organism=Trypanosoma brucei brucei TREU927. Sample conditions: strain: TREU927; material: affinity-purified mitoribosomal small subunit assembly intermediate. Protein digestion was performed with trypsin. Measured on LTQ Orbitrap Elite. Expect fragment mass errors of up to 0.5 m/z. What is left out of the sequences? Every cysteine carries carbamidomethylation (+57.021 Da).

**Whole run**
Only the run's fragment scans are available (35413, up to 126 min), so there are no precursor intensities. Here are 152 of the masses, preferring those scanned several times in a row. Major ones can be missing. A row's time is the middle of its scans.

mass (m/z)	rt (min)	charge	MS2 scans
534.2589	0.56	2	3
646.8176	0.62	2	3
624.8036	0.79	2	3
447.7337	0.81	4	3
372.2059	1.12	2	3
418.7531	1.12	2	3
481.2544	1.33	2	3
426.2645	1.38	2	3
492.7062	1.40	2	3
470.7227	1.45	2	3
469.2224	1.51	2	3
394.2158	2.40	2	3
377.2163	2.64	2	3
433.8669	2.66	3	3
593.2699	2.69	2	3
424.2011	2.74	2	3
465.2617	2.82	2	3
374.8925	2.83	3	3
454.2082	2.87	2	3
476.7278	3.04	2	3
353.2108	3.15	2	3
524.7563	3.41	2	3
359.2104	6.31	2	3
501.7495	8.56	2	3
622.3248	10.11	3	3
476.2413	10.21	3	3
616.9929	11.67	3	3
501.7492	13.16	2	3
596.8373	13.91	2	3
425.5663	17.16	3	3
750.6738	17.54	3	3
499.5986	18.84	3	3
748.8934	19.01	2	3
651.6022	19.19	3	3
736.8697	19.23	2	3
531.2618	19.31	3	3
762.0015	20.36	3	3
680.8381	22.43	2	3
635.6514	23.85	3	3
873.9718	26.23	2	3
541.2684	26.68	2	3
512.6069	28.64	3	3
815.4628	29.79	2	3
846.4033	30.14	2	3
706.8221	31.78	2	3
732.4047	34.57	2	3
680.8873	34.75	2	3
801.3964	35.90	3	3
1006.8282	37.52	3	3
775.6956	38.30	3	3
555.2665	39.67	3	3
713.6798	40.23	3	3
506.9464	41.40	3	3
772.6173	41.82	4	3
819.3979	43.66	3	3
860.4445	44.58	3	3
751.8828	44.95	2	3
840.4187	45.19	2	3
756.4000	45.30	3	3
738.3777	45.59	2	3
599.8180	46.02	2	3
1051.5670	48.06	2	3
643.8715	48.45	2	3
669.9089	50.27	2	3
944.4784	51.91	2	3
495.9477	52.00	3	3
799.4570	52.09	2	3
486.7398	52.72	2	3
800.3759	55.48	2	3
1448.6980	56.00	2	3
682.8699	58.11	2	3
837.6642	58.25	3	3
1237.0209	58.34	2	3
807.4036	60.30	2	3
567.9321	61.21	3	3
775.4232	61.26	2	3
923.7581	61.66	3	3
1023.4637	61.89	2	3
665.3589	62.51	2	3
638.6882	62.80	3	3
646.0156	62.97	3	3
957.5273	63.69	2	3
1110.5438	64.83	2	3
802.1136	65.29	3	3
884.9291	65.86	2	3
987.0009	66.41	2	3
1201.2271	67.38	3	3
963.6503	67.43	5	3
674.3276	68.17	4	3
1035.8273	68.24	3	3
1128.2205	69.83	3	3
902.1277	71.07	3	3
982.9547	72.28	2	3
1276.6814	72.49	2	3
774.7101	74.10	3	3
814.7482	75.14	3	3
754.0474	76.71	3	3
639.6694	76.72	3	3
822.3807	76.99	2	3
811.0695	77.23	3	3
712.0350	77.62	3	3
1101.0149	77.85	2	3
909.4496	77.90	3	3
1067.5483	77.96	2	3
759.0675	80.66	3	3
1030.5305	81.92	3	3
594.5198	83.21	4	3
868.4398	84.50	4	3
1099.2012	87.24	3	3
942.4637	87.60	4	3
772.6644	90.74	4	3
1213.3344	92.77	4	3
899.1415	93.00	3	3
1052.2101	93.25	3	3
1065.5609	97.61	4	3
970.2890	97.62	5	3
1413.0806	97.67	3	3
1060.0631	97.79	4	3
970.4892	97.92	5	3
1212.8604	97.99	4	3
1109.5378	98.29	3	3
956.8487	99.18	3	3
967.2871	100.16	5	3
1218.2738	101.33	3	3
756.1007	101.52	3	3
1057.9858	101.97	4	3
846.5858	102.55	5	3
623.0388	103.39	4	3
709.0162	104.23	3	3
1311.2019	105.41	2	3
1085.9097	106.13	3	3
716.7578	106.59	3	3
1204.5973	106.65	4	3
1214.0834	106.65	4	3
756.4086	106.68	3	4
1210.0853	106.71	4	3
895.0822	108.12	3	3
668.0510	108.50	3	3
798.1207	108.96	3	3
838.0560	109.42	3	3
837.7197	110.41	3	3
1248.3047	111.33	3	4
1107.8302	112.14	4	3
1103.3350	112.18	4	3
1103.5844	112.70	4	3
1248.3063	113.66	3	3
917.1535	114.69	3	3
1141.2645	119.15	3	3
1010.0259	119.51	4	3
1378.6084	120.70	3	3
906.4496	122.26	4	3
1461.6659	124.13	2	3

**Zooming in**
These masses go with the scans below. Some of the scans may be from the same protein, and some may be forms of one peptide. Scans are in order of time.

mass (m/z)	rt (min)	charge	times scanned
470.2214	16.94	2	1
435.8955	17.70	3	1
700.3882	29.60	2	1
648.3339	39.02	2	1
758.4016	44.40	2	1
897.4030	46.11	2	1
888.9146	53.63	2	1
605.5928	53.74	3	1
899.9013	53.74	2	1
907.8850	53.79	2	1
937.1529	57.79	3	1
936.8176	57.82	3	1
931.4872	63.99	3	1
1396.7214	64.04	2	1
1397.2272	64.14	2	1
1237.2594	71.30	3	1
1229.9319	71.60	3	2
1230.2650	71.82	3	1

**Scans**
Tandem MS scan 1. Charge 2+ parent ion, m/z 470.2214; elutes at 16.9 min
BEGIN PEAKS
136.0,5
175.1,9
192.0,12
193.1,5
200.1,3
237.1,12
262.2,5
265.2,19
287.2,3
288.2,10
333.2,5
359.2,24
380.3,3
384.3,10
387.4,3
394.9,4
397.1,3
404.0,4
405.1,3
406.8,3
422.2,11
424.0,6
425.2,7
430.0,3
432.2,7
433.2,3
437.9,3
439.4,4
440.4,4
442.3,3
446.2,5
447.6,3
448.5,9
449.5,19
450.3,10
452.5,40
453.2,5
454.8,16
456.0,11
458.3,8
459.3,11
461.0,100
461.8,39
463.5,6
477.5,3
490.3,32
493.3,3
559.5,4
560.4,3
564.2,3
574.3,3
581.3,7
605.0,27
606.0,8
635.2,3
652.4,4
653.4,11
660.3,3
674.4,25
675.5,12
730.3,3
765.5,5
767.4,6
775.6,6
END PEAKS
Ions assigned: 136.0 [Y immonium], 175.1 [y1], 287.2 [b3], 288.2 [y2], 359.2 [y3], 384.3 [y6^2], 422.2 [a4], 432.2 [b4-H2O], 450.3 [b4], 461.0 [p-H2O^2], 490.3 [y4], 564.2 [b5-NH3], 581.3 [b5], 635.2 [b6-NH3], 652.4 [b6], 653.4 [y5], 767.4 [y6]
Peptide: GDNYMAIR - confident

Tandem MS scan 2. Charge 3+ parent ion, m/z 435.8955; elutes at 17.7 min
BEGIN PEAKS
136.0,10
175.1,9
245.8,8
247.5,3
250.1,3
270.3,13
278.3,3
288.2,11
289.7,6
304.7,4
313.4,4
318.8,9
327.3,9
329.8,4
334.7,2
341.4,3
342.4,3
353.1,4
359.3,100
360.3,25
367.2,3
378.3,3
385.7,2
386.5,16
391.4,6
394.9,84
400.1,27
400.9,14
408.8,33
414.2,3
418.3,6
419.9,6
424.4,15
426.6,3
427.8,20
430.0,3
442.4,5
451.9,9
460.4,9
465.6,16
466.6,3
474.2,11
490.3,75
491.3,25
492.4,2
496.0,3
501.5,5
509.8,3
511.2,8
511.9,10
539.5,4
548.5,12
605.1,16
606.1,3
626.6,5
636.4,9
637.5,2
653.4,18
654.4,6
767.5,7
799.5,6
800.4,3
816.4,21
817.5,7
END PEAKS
Relative to scan 1, the neutral mass is about 366.24 Da heavier. Recurring here: scan 1's y1, y2, y3, y4 and y6. Shifted by that mass: that scan's b4 to 816.4 (b7 here).
Ions assigned: 136.0 [Y immonium], 175.1 [y1], 245.8 [y4^2], 270.3 [b5^2 or y2-H2O], 288.2 [y2], 327.3 [y5^2 or b6^2], 359.3 [y3], 360.3 [y3 13C], 367.2 [b3], 408.8 [b7^2], 424.4 [b4], 474.2 [b8^2], 490.3 [y4], 491.3 [y4 13C], 509.8 [b9^2], 548.5 [y9^2], 605.1 [y10^2], 636.4 [y5-NH3 or b6-NH3], 653.4 [y5 or b6], 767.5 [y6], 816.4 [b7], 817.5 [b7 13C]
Peptide: PLRGDNYMAIR - confident

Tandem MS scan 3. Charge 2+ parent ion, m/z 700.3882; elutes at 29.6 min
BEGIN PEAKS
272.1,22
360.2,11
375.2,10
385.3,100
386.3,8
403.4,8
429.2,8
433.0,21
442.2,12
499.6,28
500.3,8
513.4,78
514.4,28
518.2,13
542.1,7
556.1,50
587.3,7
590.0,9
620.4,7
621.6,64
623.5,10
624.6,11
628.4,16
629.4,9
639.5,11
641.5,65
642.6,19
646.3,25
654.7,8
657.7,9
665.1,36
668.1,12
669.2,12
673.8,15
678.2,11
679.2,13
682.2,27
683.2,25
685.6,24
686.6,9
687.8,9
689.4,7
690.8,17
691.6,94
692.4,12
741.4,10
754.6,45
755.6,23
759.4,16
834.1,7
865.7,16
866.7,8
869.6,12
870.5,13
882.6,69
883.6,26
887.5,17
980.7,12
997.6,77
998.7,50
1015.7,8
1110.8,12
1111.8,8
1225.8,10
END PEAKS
Ions assigned: 272.1 [b3-H2O], 375.2 [a4], 385.3 [y3], 386.3 [y3 13C], 403.4 [b4], 513.4 [y4], 514.4 [y4 13C], 518.2 [b5], 556.1 [y9^2], 621.6 [y10^2], 623.5 [y5-H2O], 628.4 [b6-H2O], 641.5 [y5], 642.6 [y5 13C], 646.3 [b6], 665.1 [y11^2], 691.6 [p-H2O^2], 741.4 [b7-H2O], 754.6 [y6], 755.6 [y6 13C], 759.4 [b7], 869.6 [b8-H2O], 870.5 [b8-NH3], 882.6 [y7], 883.6 [y7 13C], 887.5 [b8], 997.6 [y8], 998.7 [y8 13C], 1015.7 [b9], 1110.8 [y9], 1111.8 [y9 13C], 1225.8 [b11]
Peptide: ASMIDQLQKPLR - confident

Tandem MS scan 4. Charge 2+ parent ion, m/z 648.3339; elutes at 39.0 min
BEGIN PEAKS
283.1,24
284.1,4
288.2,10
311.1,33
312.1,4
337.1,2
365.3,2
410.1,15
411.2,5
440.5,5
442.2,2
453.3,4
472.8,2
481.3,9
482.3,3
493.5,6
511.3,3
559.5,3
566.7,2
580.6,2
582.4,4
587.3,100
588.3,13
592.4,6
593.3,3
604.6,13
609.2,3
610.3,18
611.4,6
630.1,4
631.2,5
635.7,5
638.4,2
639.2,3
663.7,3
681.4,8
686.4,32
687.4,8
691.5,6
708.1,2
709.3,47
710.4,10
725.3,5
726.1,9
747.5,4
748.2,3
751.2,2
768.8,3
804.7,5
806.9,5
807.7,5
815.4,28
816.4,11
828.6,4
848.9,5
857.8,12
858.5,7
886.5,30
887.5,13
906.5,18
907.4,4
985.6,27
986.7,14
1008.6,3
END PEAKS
Ions assigned: 283.1 [a2], 288.2 [y2], 311.1 [b2], 410.1 [b3], 411.2 [b3 13C], 453.3 [a4], 481.3 [b4], 482.3 [b4 13C], 587.3 [y5], 588.3 [y5 13C], 610.3 [b5], 611.4 [b5 13C], 681.4 [a6], 686.4 [y6], 687.4 [y6 13C], 709.3 [b6], 710.4 [b6 13C], 815.4 [y7], 816.4 [y7 13C], 886.5 [y8], 887.5 [y8 13C], 985.6 [y9], 986.7 [y9 13C], 1008.6 [b9]
Peptide: YFVAEVPSDIR - confident

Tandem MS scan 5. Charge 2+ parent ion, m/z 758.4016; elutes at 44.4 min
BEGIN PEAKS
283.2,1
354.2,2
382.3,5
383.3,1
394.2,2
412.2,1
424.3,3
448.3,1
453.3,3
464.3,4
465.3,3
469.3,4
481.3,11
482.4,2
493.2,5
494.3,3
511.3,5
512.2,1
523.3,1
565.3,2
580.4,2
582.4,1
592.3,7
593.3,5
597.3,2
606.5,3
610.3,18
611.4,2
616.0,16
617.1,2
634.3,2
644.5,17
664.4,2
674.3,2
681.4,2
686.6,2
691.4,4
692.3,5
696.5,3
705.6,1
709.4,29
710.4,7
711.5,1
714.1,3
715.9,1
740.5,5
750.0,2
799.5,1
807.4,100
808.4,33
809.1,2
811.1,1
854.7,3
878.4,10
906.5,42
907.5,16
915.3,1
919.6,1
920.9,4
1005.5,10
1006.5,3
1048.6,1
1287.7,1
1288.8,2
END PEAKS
Ions assigned: 469.3 [y3], 493.2 [b5-H2O], 511.3 [b5], 512.2 [b5 13C], 580.4 [y4-NH3], 592.3 [b6-H2O], 597.3 [y4], 610.3 [b6], 611.4 [b6 13C], 616.0 [y10^2], 644.5 [y11^2], 681.4 [a7], 691.4 [b7-H2O], 709.4 [b7], 807.4 [y6], 808.4 [y6 13C], 906.5 [y7], 907.5 [y7 13C], 1005.5 [y8], 1006.5 [y8 13C]
Peptide: VEGPQVVPLQYMR - confident

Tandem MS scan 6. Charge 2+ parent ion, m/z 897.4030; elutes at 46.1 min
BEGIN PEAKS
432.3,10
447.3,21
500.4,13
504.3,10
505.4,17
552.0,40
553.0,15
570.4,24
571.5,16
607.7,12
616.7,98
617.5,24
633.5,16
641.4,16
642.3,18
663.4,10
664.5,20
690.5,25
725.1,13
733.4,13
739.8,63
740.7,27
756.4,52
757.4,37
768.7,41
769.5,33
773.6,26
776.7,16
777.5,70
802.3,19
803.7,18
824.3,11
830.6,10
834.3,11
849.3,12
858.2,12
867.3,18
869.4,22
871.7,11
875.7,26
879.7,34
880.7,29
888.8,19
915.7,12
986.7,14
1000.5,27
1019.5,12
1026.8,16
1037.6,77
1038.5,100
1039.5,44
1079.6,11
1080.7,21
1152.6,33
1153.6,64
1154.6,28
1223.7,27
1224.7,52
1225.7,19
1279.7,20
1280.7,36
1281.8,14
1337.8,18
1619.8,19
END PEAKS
Ions assigned: -
Peptide: unassigned

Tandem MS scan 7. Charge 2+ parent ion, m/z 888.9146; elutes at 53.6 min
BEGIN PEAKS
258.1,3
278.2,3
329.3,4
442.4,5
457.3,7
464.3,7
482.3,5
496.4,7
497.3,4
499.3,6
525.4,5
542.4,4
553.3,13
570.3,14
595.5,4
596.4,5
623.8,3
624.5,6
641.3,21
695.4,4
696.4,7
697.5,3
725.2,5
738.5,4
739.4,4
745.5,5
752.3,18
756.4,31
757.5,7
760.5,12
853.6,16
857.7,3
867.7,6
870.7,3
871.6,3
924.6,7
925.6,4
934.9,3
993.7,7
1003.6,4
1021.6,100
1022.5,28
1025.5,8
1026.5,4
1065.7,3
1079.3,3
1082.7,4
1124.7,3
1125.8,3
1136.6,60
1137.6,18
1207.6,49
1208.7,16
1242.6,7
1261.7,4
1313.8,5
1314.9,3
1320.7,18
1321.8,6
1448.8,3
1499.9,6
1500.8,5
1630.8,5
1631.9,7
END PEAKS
Ions assigned: 258.1 [b2], 278.2 [y2], 329.3 [b3], 457.3 [b4], 464.3 [y3], 542.4 [a5], 553.3 [b5-NH3], 570.3 [b5], 624.5 [b6-NH3], 641.3 [b6], 695.4 [y5], 738.5 [b7-H2O], 752.3 [y6], 756.4 [b7], 757.5 [b7 13C], 760.5 [y14^2], 1003.6 [y9-H2O], 1021.6 [y9], 1022.5 [y9 13C], 1025.5 [b10], 1026.5 [b10 13C], 1065.7 [b11-NH3], 1082.7 [b11], 1136.6 [y10], 1137.6 [y10 13C], 1207.6 [y11], 1208.7 [y11 13C], 1242.6 [b12], 1313.8 [b13], 1314.9 [b13 13C], 1320.7 [y12], 1321.8 [y12 13C], 1448.8 [y13], 1630.8 [b15]
Peptide: AWAQLADPATGCAWMK - confident

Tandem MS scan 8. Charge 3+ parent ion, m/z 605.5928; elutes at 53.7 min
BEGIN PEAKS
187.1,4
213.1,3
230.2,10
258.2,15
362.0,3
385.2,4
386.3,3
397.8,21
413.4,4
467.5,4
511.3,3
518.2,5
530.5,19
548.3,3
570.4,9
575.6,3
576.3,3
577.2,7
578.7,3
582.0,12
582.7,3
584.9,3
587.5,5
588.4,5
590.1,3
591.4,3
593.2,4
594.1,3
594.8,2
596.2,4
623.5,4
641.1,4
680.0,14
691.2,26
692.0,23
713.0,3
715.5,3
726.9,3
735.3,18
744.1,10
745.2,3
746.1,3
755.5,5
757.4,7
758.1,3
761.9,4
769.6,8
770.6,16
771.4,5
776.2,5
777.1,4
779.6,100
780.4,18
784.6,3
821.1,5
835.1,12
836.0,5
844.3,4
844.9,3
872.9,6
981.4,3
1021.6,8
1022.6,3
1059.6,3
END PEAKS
Ions assigned: 230.2 [a2], 258.2 [b2], 397.8 [b7^2], 511.3 [y9^2], 570.4 [b5], 680.0 [y12^2], 744.1 [y13^2], 769.6 [b14^2], 770.6 [y14-H2O^2], 779.6 [y14^2], 835.1 [b15^2], 1021.6 [y9], 1022.6 [y9 13C]
Peptide: AWAQLADPATGCAWMK and a calcium ion in place of two protons (+37.947 Da), position not fixed by the fragments - tentative

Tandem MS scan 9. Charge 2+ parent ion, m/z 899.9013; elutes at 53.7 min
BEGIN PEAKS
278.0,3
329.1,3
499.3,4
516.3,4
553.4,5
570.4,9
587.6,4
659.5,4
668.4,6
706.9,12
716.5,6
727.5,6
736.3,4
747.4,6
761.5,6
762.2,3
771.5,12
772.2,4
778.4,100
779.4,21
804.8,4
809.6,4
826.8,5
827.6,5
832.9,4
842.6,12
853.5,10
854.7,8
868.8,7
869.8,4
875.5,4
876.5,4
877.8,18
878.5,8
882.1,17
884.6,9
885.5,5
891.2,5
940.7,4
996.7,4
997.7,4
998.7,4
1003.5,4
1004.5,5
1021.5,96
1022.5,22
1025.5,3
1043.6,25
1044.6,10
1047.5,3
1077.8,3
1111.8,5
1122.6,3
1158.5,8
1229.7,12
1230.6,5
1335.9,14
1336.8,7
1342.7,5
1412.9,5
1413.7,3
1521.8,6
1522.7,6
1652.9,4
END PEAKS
Relative to scan 7, the neutral mass is about 21.97 Da heavier. Shared peaks include scan 7's b3, b5 and y9. Shifted by that mass: that scan's b7 to 778.4, b10 to 1047.5, b15 to 1652.9, y10 to 1158.5, y11 to 1229.7.
Ions assigned: 329.1 [b3], 553.4 [b5-NH3], 570.4 [b5], 761.5 [b7-NH3], 771.5 [y14^2], 778.4 [b7], 779.4 [b7 13C], 853.5 [y7], 875.5 [b8], 1003.5 [y9-H2O], 1004.5 [y9-NH3], 1021.5 [y9], 1022.5 [y9 13C], 1047.5 [b10], 1158.5 [y10], 1229.7 [y11], 1230.6 [y11 13C], 1342.7 [y12], 1521.8 [b14], 1522.7 [b14 13C], 1652.9 [b15]
Peptide: AWAQLADPATGCAWMK, carrying a sodium ion in place of a proton (+21.982 Da) at an undetermined site - fairly confident

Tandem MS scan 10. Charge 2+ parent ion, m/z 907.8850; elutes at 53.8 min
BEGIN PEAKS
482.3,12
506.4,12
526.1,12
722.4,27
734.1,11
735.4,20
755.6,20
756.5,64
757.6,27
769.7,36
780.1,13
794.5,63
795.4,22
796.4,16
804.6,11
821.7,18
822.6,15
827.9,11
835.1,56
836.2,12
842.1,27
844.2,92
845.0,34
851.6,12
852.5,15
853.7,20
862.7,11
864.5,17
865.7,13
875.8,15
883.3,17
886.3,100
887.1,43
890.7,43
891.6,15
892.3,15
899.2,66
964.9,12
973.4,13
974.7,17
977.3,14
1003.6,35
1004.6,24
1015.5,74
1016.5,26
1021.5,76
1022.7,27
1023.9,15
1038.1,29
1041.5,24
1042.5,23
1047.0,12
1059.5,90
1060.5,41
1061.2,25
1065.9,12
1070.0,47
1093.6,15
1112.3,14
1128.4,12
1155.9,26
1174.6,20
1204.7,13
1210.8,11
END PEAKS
Ions assigned: -
Peptide: not identified

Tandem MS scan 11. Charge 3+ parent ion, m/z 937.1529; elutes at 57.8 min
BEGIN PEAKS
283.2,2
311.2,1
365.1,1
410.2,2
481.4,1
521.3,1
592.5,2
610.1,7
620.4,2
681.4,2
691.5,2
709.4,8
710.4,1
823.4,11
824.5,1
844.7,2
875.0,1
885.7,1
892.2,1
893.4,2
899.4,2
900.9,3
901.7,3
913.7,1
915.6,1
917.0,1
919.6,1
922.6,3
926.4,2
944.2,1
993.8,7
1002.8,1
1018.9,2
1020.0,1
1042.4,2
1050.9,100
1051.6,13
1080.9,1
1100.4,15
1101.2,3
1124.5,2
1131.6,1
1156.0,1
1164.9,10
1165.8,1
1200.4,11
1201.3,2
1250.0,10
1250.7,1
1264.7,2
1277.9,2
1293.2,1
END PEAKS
Ions assigned: 283.2 [a2], 691.5 [b6-H2O], 709.4 [b6], 710.4 [b6 13C], 823.4 [y6], 824.5 [y6 13C], 900.9 [y15^2], 922.6 [y7], 1050.9 [y18^2], 1100.4 [y19^2], 1164.9 [y20^2], 1200.4 [y21^2], 1250.0 [y22^2]
Peptide: YFVAEVPSDIRVEGPQVVPLQYM(+15.99)R at M+1 - fairly confident

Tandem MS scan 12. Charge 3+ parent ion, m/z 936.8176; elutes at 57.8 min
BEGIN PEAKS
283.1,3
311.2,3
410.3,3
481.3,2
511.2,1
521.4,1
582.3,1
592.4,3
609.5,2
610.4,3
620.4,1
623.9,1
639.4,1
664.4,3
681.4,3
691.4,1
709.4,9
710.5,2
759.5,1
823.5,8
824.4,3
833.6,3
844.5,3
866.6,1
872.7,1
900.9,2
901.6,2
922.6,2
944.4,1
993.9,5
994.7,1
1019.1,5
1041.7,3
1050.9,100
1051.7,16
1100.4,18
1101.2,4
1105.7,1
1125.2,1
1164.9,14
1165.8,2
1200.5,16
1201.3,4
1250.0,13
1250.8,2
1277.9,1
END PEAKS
Against scan 4, the neutral mass is about 1512.78 Da heavier. The peaks in common include scan 4's b2, b3, b4, b5 and b6.
Ions assigned: 283.1 [a2], 311.2 [b2], 410.3 [b3], 481.3 [b4], 592.4 [b5-H2O], 610.4 [b5], 681.4 [a6], 709.4 [b6], 710.5 [b6 13C], 823.5 [y6], 824.4 [y6 13C], 833.6 [y22^3], 844.5 [y14^2], 1041.7 [y18-H2O^2], 1050.9 [y18^2], 1100.4 [y19^2], 1164.9 [y20^2], 1200.5 [y21^2], 1250.0 [y22^2]
Peptide: YFVAEVPSDIRVEGPQVVPLQYM(+15.99)R - confident

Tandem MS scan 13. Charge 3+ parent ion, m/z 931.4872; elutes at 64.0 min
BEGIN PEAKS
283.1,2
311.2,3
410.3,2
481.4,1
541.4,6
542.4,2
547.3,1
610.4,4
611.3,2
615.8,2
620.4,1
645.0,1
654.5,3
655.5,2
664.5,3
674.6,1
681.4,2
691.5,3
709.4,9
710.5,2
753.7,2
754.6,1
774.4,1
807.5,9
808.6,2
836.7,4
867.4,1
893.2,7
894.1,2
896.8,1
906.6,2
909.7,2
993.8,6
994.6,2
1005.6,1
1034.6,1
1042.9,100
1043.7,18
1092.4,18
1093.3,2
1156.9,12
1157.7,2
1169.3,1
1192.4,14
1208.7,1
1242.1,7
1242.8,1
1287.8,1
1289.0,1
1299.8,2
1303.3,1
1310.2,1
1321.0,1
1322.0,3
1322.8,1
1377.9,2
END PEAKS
Relative to scan 12, the neutral mass is about 15.99 Da lighter. Shared peaks include scan 12's b2, b3, b5 and b6. Shifted by that mass, divided by the ion's charge: that scan's y6 to 807.5, y14^2 to 836.7, y18^2 to 1042.9, y19^2 to 1092.4, y20^2 to 1156.9.
Ions assigned: 311.2 [b2], 410.3 [b3], 610.4 [b5], 611.3 [b5 13C], 691.5 [b6-H2O], 709.4 [b6], 753.7 [b13^2], 807.5 [y6], 808.6 [y6 13C], 836.7 [y14^2], 893.2 [y15^2], 993.8 [b18^2], 1042.9 [y18^2], 1092.4 [y19^2], 1156.9 [y20^2], 1192.4 [y21^2]
Peptide: YFVAEVPSDIRVEGPQVVPLQYMR - confident

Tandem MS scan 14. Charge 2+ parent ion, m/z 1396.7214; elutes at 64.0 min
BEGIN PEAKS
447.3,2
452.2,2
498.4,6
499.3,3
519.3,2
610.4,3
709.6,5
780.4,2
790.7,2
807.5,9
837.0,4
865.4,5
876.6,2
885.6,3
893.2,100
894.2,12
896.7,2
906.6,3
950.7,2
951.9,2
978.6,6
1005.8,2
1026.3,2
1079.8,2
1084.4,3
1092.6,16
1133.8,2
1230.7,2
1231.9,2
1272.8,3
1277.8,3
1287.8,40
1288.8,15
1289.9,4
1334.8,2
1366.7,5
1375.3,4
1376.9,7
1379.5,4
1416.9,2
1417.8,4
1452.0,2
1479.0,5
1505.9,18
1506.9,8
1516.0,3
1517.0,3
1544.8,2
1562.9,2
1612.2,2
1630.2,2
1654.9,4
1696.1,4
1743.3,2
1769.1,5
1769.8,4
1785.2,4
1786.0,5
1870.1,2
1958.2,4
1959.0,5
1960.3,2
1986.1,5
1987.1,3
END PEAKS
The same neutral mass as scan 13, at another charge and at about the same time. The peaks in common include scan 13's b5, y6 and y15^2.
Ions assigned: 610.4 [b5], 807.5 [y6], 893.2 [y15^2], 906.6 [y7], 950.7 [y16^2], 1133.8 [y9], 1230.7 [y10], 1277.8 [b11], 1287.8 [y11], 1288.8 [y11 13C], 1376.9 [b12], 1416.9 [y12], 1505.9 [b13], 1506.9 [b13 13C], 1516.0 [y13], 1517.0 [y13 13C], 1544.8 [b14-H2O], 1562.9 [b14], 1785.2 [y15], 1786.0 [y15 13C], 1870.1 [b17-NH3], 1958.2 [a18], 1986.1 [b18]
Peptide: YFVAEVPSDIRVEGPQVVPLQYMR - confident

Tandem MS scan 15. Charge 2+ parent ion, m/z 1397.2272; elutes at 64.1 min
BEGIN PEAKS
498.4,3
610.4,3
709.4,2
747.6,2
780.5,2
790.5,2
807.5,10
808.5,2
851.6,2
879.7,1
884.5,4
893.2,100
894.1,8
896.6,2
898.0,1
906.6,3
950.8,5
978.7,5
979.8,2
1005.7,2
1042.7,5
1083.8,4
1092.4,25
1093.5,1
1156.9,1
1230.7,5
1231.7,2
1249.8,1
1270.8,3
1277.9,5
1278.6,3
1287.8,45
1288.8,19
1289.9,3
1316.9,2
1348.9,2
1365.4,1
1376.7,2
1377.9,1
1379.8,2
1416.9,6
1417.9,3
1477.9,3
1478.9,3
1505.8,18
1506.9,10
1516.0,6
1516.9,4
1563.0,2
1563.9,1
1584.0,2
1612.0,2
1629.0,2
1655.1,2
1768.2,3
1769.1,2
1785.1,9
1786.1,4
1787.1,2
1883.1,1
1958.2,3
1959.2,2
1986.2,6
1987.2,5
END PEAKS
Ions assigned: 610.4 [b5], 790.5 [y6-NH3], 807.5 [y6], 808.5 [y6 13C], 893.2 [y15^2], 906.6 [y7], 950.8 [y16^2], 1005.7 [y8], 1042.7 [y18^2], 1092.4 [y19^2], 1230.7 [y10], 1231.7 [y10 13C], 1270.8 [y11-NH3], 1277.9 [b11], 1287.8 [y11], 1288.8 [y11 13C], 1416.9 [y12], 1417.9 [y12 13C], 1477.9 [a13], 1505.8 [b13], 1506.9 [b13 13C], 1516.0 [y13], 1516.9 [y13 13C], 1563.0 [b14], 1563.9 [b14 13C], 1655.1 [y14-NH3], 1768.2 [y15-NH3], 1769.1 [y15-NH3 13C], 1785.1 [y15], 1786.1 [y15 13C], 1958.2 [a18], 1986.2 [b18]
Peptide: YFVAEVPSDIRVEGPQVVPLQYMR at M+1 - confident

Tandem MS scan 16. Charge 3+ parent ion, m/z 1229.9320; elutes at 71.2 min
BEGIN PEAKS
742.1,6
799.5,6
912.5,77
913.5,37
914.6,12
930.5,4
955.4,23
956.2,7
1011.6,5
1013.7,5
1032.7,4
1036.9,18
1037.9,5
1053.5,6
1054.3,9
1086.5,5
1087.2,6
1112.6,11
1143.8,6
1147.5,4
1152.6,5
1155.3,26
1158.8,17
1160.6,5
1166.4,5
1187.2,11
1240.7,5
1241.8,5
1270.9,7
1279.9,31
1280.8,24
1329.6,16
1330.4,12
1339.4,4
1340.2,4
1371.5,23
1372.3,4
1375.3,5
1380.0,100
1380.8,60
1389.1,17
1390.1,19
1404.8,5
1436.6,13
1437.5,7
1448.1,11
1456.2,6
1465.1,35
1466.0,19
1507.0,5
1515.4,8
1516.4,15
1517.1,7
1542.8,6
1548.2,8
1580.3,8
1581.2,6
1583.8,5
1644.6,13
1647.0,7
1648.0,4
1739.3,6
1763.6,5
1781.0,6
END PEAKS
Ions assigned: 799.5 [b7-H2O], 912.5 [y6], 913.5 [y6 13C], 930.5 [b8], 955.4 [y15^2], 1011.6 [y7], 1013.7 [b9-H2O], 1036.9 [y16^2], 1112.6 [y8], 1158.8 [y29^3], 1240.7 [y9], 1241.8 [y9 13C], 1279.9 [y21^2], 1329.6 [y22^2], 1339.4 [b24^2], 1380.0 [y23^2], 1389.1 [b25^2], 1436.6 [y24^2], 1465.1 [y25^2], 1515.4 [y26^2], 1580.3 [y27^2], 1644.6 [y28^2]
Peptide: TLWEETGITVDASNVYPTGHLYQTVPQYYWR - confident

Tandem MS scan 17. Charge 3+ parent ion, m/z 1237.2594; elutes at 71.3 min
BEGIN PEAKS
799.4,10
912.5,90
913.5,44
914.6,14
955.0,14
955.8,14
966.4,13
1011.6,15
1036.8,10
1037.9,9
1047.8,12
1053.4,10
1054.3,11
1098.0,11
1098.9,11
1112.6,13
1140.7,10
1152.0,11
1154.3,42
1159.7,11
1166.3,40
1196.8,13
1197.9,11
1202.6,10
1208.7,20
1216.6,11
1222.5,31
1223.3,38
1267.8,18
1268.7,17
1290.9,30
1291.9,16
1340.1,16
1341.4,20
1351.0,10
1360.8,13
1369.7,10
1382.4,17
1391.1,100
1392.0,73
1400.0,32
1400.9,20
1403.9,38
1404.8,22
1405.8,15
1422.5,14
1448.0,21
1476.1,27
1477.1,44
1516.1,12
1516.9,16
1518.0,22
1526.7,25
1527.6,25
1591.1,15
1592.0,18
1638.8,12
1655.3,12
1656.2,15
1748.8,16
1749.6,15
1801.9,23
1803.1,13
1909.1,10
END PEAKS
Compared with scan 16, the neutral mass is about 21.98 Da heavier. Recurring here: that scan's y6, y7, y8, y15^2 and y16^2. Shifted by that mass, divided by the ion's charge: that scan's b25^2 to 1400.0, y21^2 to 1290.9, y22^2 to 1340.1, y23^2 to 1391.1, y25^2 to 1476.1.
Ions assigned: 799.4 [b7-H2O], 912.5 [y6], 913.5 [y6 13C], 955.0 [y15^2], 1011.6 [y7], 1036.8 [y16^2], 1098.0 [b20^2], 1112.6 [y8], 1154.3 [b21^2], 1166.3 [y29^3], 1222.5 [y20^2], 1267.8 [b11], 1268.7 [b11 13C], 1290.9 [y21^2], 1340.1 [y22^2], 1341.4 [b24-H2O^2], 1391.1 [y23^2], 1400.0 [b25^2], 1403.9 [y10], 1404.8 [y10 13C], 1476.1 [y25^2], 1516.9 [y11], 1526.7 [y26^2], 1591.1 [y27^2], 1638.8 [b15], 1655.3 [y28^2], 1748.8 [y29^2], 1801.9 [b16], 1803.1 [b16 13C], 1909.1 [y15]
Peptide: TLWEETGITVDASNVYPTGHLYQTVPQYYWR and a sodium ion in place of a proton (+21.982 Da), position not fixed by the fragments - fairly confident

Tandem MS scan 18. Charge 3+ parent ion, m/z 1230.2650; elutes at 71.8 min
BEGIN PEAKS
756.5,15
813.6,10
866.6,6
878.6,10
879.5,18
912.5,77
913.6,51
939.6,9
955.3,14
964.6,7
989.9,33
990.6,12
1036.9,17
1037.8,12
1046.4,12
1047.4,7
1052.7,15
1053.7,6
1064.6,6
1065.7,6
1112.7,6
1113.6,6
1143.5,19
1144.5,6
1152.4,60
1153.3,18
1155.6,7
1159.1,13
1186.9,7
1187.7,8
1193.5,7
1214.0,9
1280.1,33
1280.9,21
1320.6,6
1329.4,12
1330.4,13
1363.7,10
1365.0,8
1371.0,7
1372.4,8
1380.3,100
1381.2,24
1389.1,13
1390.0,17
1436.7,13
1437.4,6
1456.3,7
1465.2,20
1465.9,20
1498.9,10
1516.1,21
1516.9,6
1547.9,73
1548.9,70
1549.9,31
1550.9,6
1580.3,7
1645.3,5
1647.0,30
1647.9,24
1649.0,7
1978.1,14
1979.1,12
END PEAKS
Compared with scan 16, the neutral mass is about 1.00 Da heavier. Shared peaks include scan 16's y16^2, y21^2, y22^2, y23^2, y24^2, y25^2, y27^2 and y29^3.
Ions assigned: 912.5 [y6], 913.6 [y6 13C], 939.6 [b17^2], 955.3 [y15^2], 989.9 [b18^2], 1036.9 [y16^2], 1143.5 [y18^2 or b21^2], 1159.1 [y29^3], 1186.9 [y19^2], 1280.1 [y21^2], 1320.6 [y22-H2O^2], 1329.4 [y22^2], 1380.3 [y23^2], 1389.1 [b25^2], 1436.7 [y24^2], 1456.3 [y25-H2O^2], 1465.2 [y25^2], 1498.9 [y11-H2O], 1516.1 [y26^2], 1580.3 [y27^2]
Peptide: TLWEETGITVDASN(+0.98)VYPTGHLYQTVPQYYWR - tentative / TLWEETGITVDASNVYPTGHLYQ(+0.98)TVPQYYWR - doubtful / TLWEETGITVDASNVYPTGHLYQTVPQ(+0.98)YYWR - doubtful
These differ only in where the modification sits.

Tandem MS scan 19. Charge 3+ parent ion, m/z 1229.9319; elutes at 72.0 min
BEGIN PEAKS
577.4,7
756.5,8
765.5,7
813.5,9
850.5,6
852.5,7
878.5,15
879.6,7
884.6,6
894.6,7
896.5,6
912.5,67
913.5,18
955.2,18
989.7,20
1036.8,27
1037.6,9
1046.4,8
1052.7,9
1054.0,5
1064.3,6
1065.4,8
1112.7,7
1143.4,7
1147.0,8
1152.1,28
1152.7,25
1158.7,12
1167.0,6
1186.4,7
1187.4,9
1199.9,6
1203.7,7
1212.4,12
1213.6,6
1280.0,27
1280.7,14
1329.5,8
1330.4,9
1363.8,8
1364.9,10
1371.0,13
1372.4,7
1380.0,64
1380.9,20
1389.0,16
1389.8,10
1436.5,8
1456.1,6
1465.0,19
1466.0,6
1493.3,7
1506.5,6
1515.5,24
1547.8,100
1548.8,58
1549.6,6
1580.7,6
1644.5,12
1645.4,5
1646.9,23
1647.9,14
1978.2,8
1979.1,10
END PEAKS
Same precursor as scan 16. The peaks in common include scan 16's y16^2, y22^2, y23^2, y24^2, y25^2, y26^2, y28^2 and y29^3.
Ions assigned: 912.5 [y6], 913.5 [y6 13C], 955.2 [y15^2], 989.7 [b18^2], 1036.8 [y16^2], 1158.7 [y29^3], 1186.4 [y19^2], 1329.5 [y22^2], 1330.4 [b24-H2O^2], 1380.0 [y23^2], 1389.0 [b25^2], 1436.5 [y24^2], 1465.0 [y25^2], 1515.5 [y26^2], 1644.5 [y28^2]
Peptide: TLWEETGITVDASNVYPTGHLYQTVPQYYWR - fairly confident

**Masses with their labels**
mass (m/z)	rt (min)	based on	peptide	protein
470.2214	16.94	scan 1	GDNYMAIR	NUDIX hydrolase, conserved (Q381M2)
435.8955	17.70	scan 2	PLRGDNYMAIR	NUDIX hydrolase, conserved (Q381M2)
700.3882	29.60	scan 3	ASMIDQLQKPLR	NUDIX hydrolase, conserved (Q381M2)
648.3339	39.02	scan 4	YFVAEVPSDIR	NUDIX hydrolase, conserved (Q381M2)
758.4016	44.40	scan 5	VEGPQVVPLQYMR	NUDIX hydrolase, conserved (Q381M2)
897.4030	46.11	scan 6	unassigned	-
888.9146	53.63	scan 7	AWAQLADPATGCAWMK	NUDIX hydrolase, conserved (Q381M2)
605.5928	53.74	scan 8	AWAQLADPATGCAWMK, carrying a calcium ion in place of two protons (+37.947 Da) at an undetermined site (only a guess)	NUDIX hydrolase, conserved (Q381M2), if the peptide is right
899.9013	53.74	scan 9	AWAQLADPATGCAWMK and a sodium ion in place of a proton (+21.982 Da), position not fixed by the fragments	NUDIX hydrolase, conserved (Q381M2)
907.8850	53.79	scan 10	unassigned	-
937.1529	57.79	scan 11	YFVAEVPSDIRVEGPQVVPLQYM(+15.99)R at M+1	NUDIX hydrolase, conserved (Q381M2)
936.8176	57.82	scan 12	YFVAEVPSDIRVEGPQVVPLQYM(+15.99)R	NUDIX hydrolase, conserved (Q381M2)
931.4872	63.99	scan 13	YFVAEVPSDIRVEGPQVVPLQYMR	NUDIX hydrolase, conserved (Q381M2)
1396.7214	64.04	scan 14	YFVAEVPSDIRVEGPQVVPLQYMR	NUDIX hydrolase, conserved (Q381M2)
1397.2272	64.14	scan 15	YFVAEVPSDIRVEGPQVVPLQYMR at M+1	NUDIX hydrolase, conserved (Q381M2)
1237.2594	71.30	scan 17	TLWEETGITVDASNVYPTGHLYQTVPQYYWR + a sodium ion in place of a proton (+21.982 Da) (site open)	NUDIX hydrolase, conserved (Q381M2)
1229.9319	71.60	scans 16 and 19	TLWEETGITVDASNVYPTGHLYQTVPQYYWR	NUDIX hydrolase, conserved (Q381M2)
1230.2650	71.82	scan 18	TLWEETGITVDASN(+0.98)VYPTGHLYQTVPQYYWR (uncertain)	NUDIX hydrolase, conserved (Q381M2), if the peptide is right

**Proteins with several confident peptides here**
- Scans 1, 2, 3, 4, 5, 7, 9, 11, 12, 13, 14, 15, 16, 17 and 19: 8 peptides of NUDIX hydrolase, conserved (Tb11.01.7290, Q381M2). These scans cover residues 254-284, 289-312 and 329-364 of its 395 residues. Scans 8 and 18 may belong here too.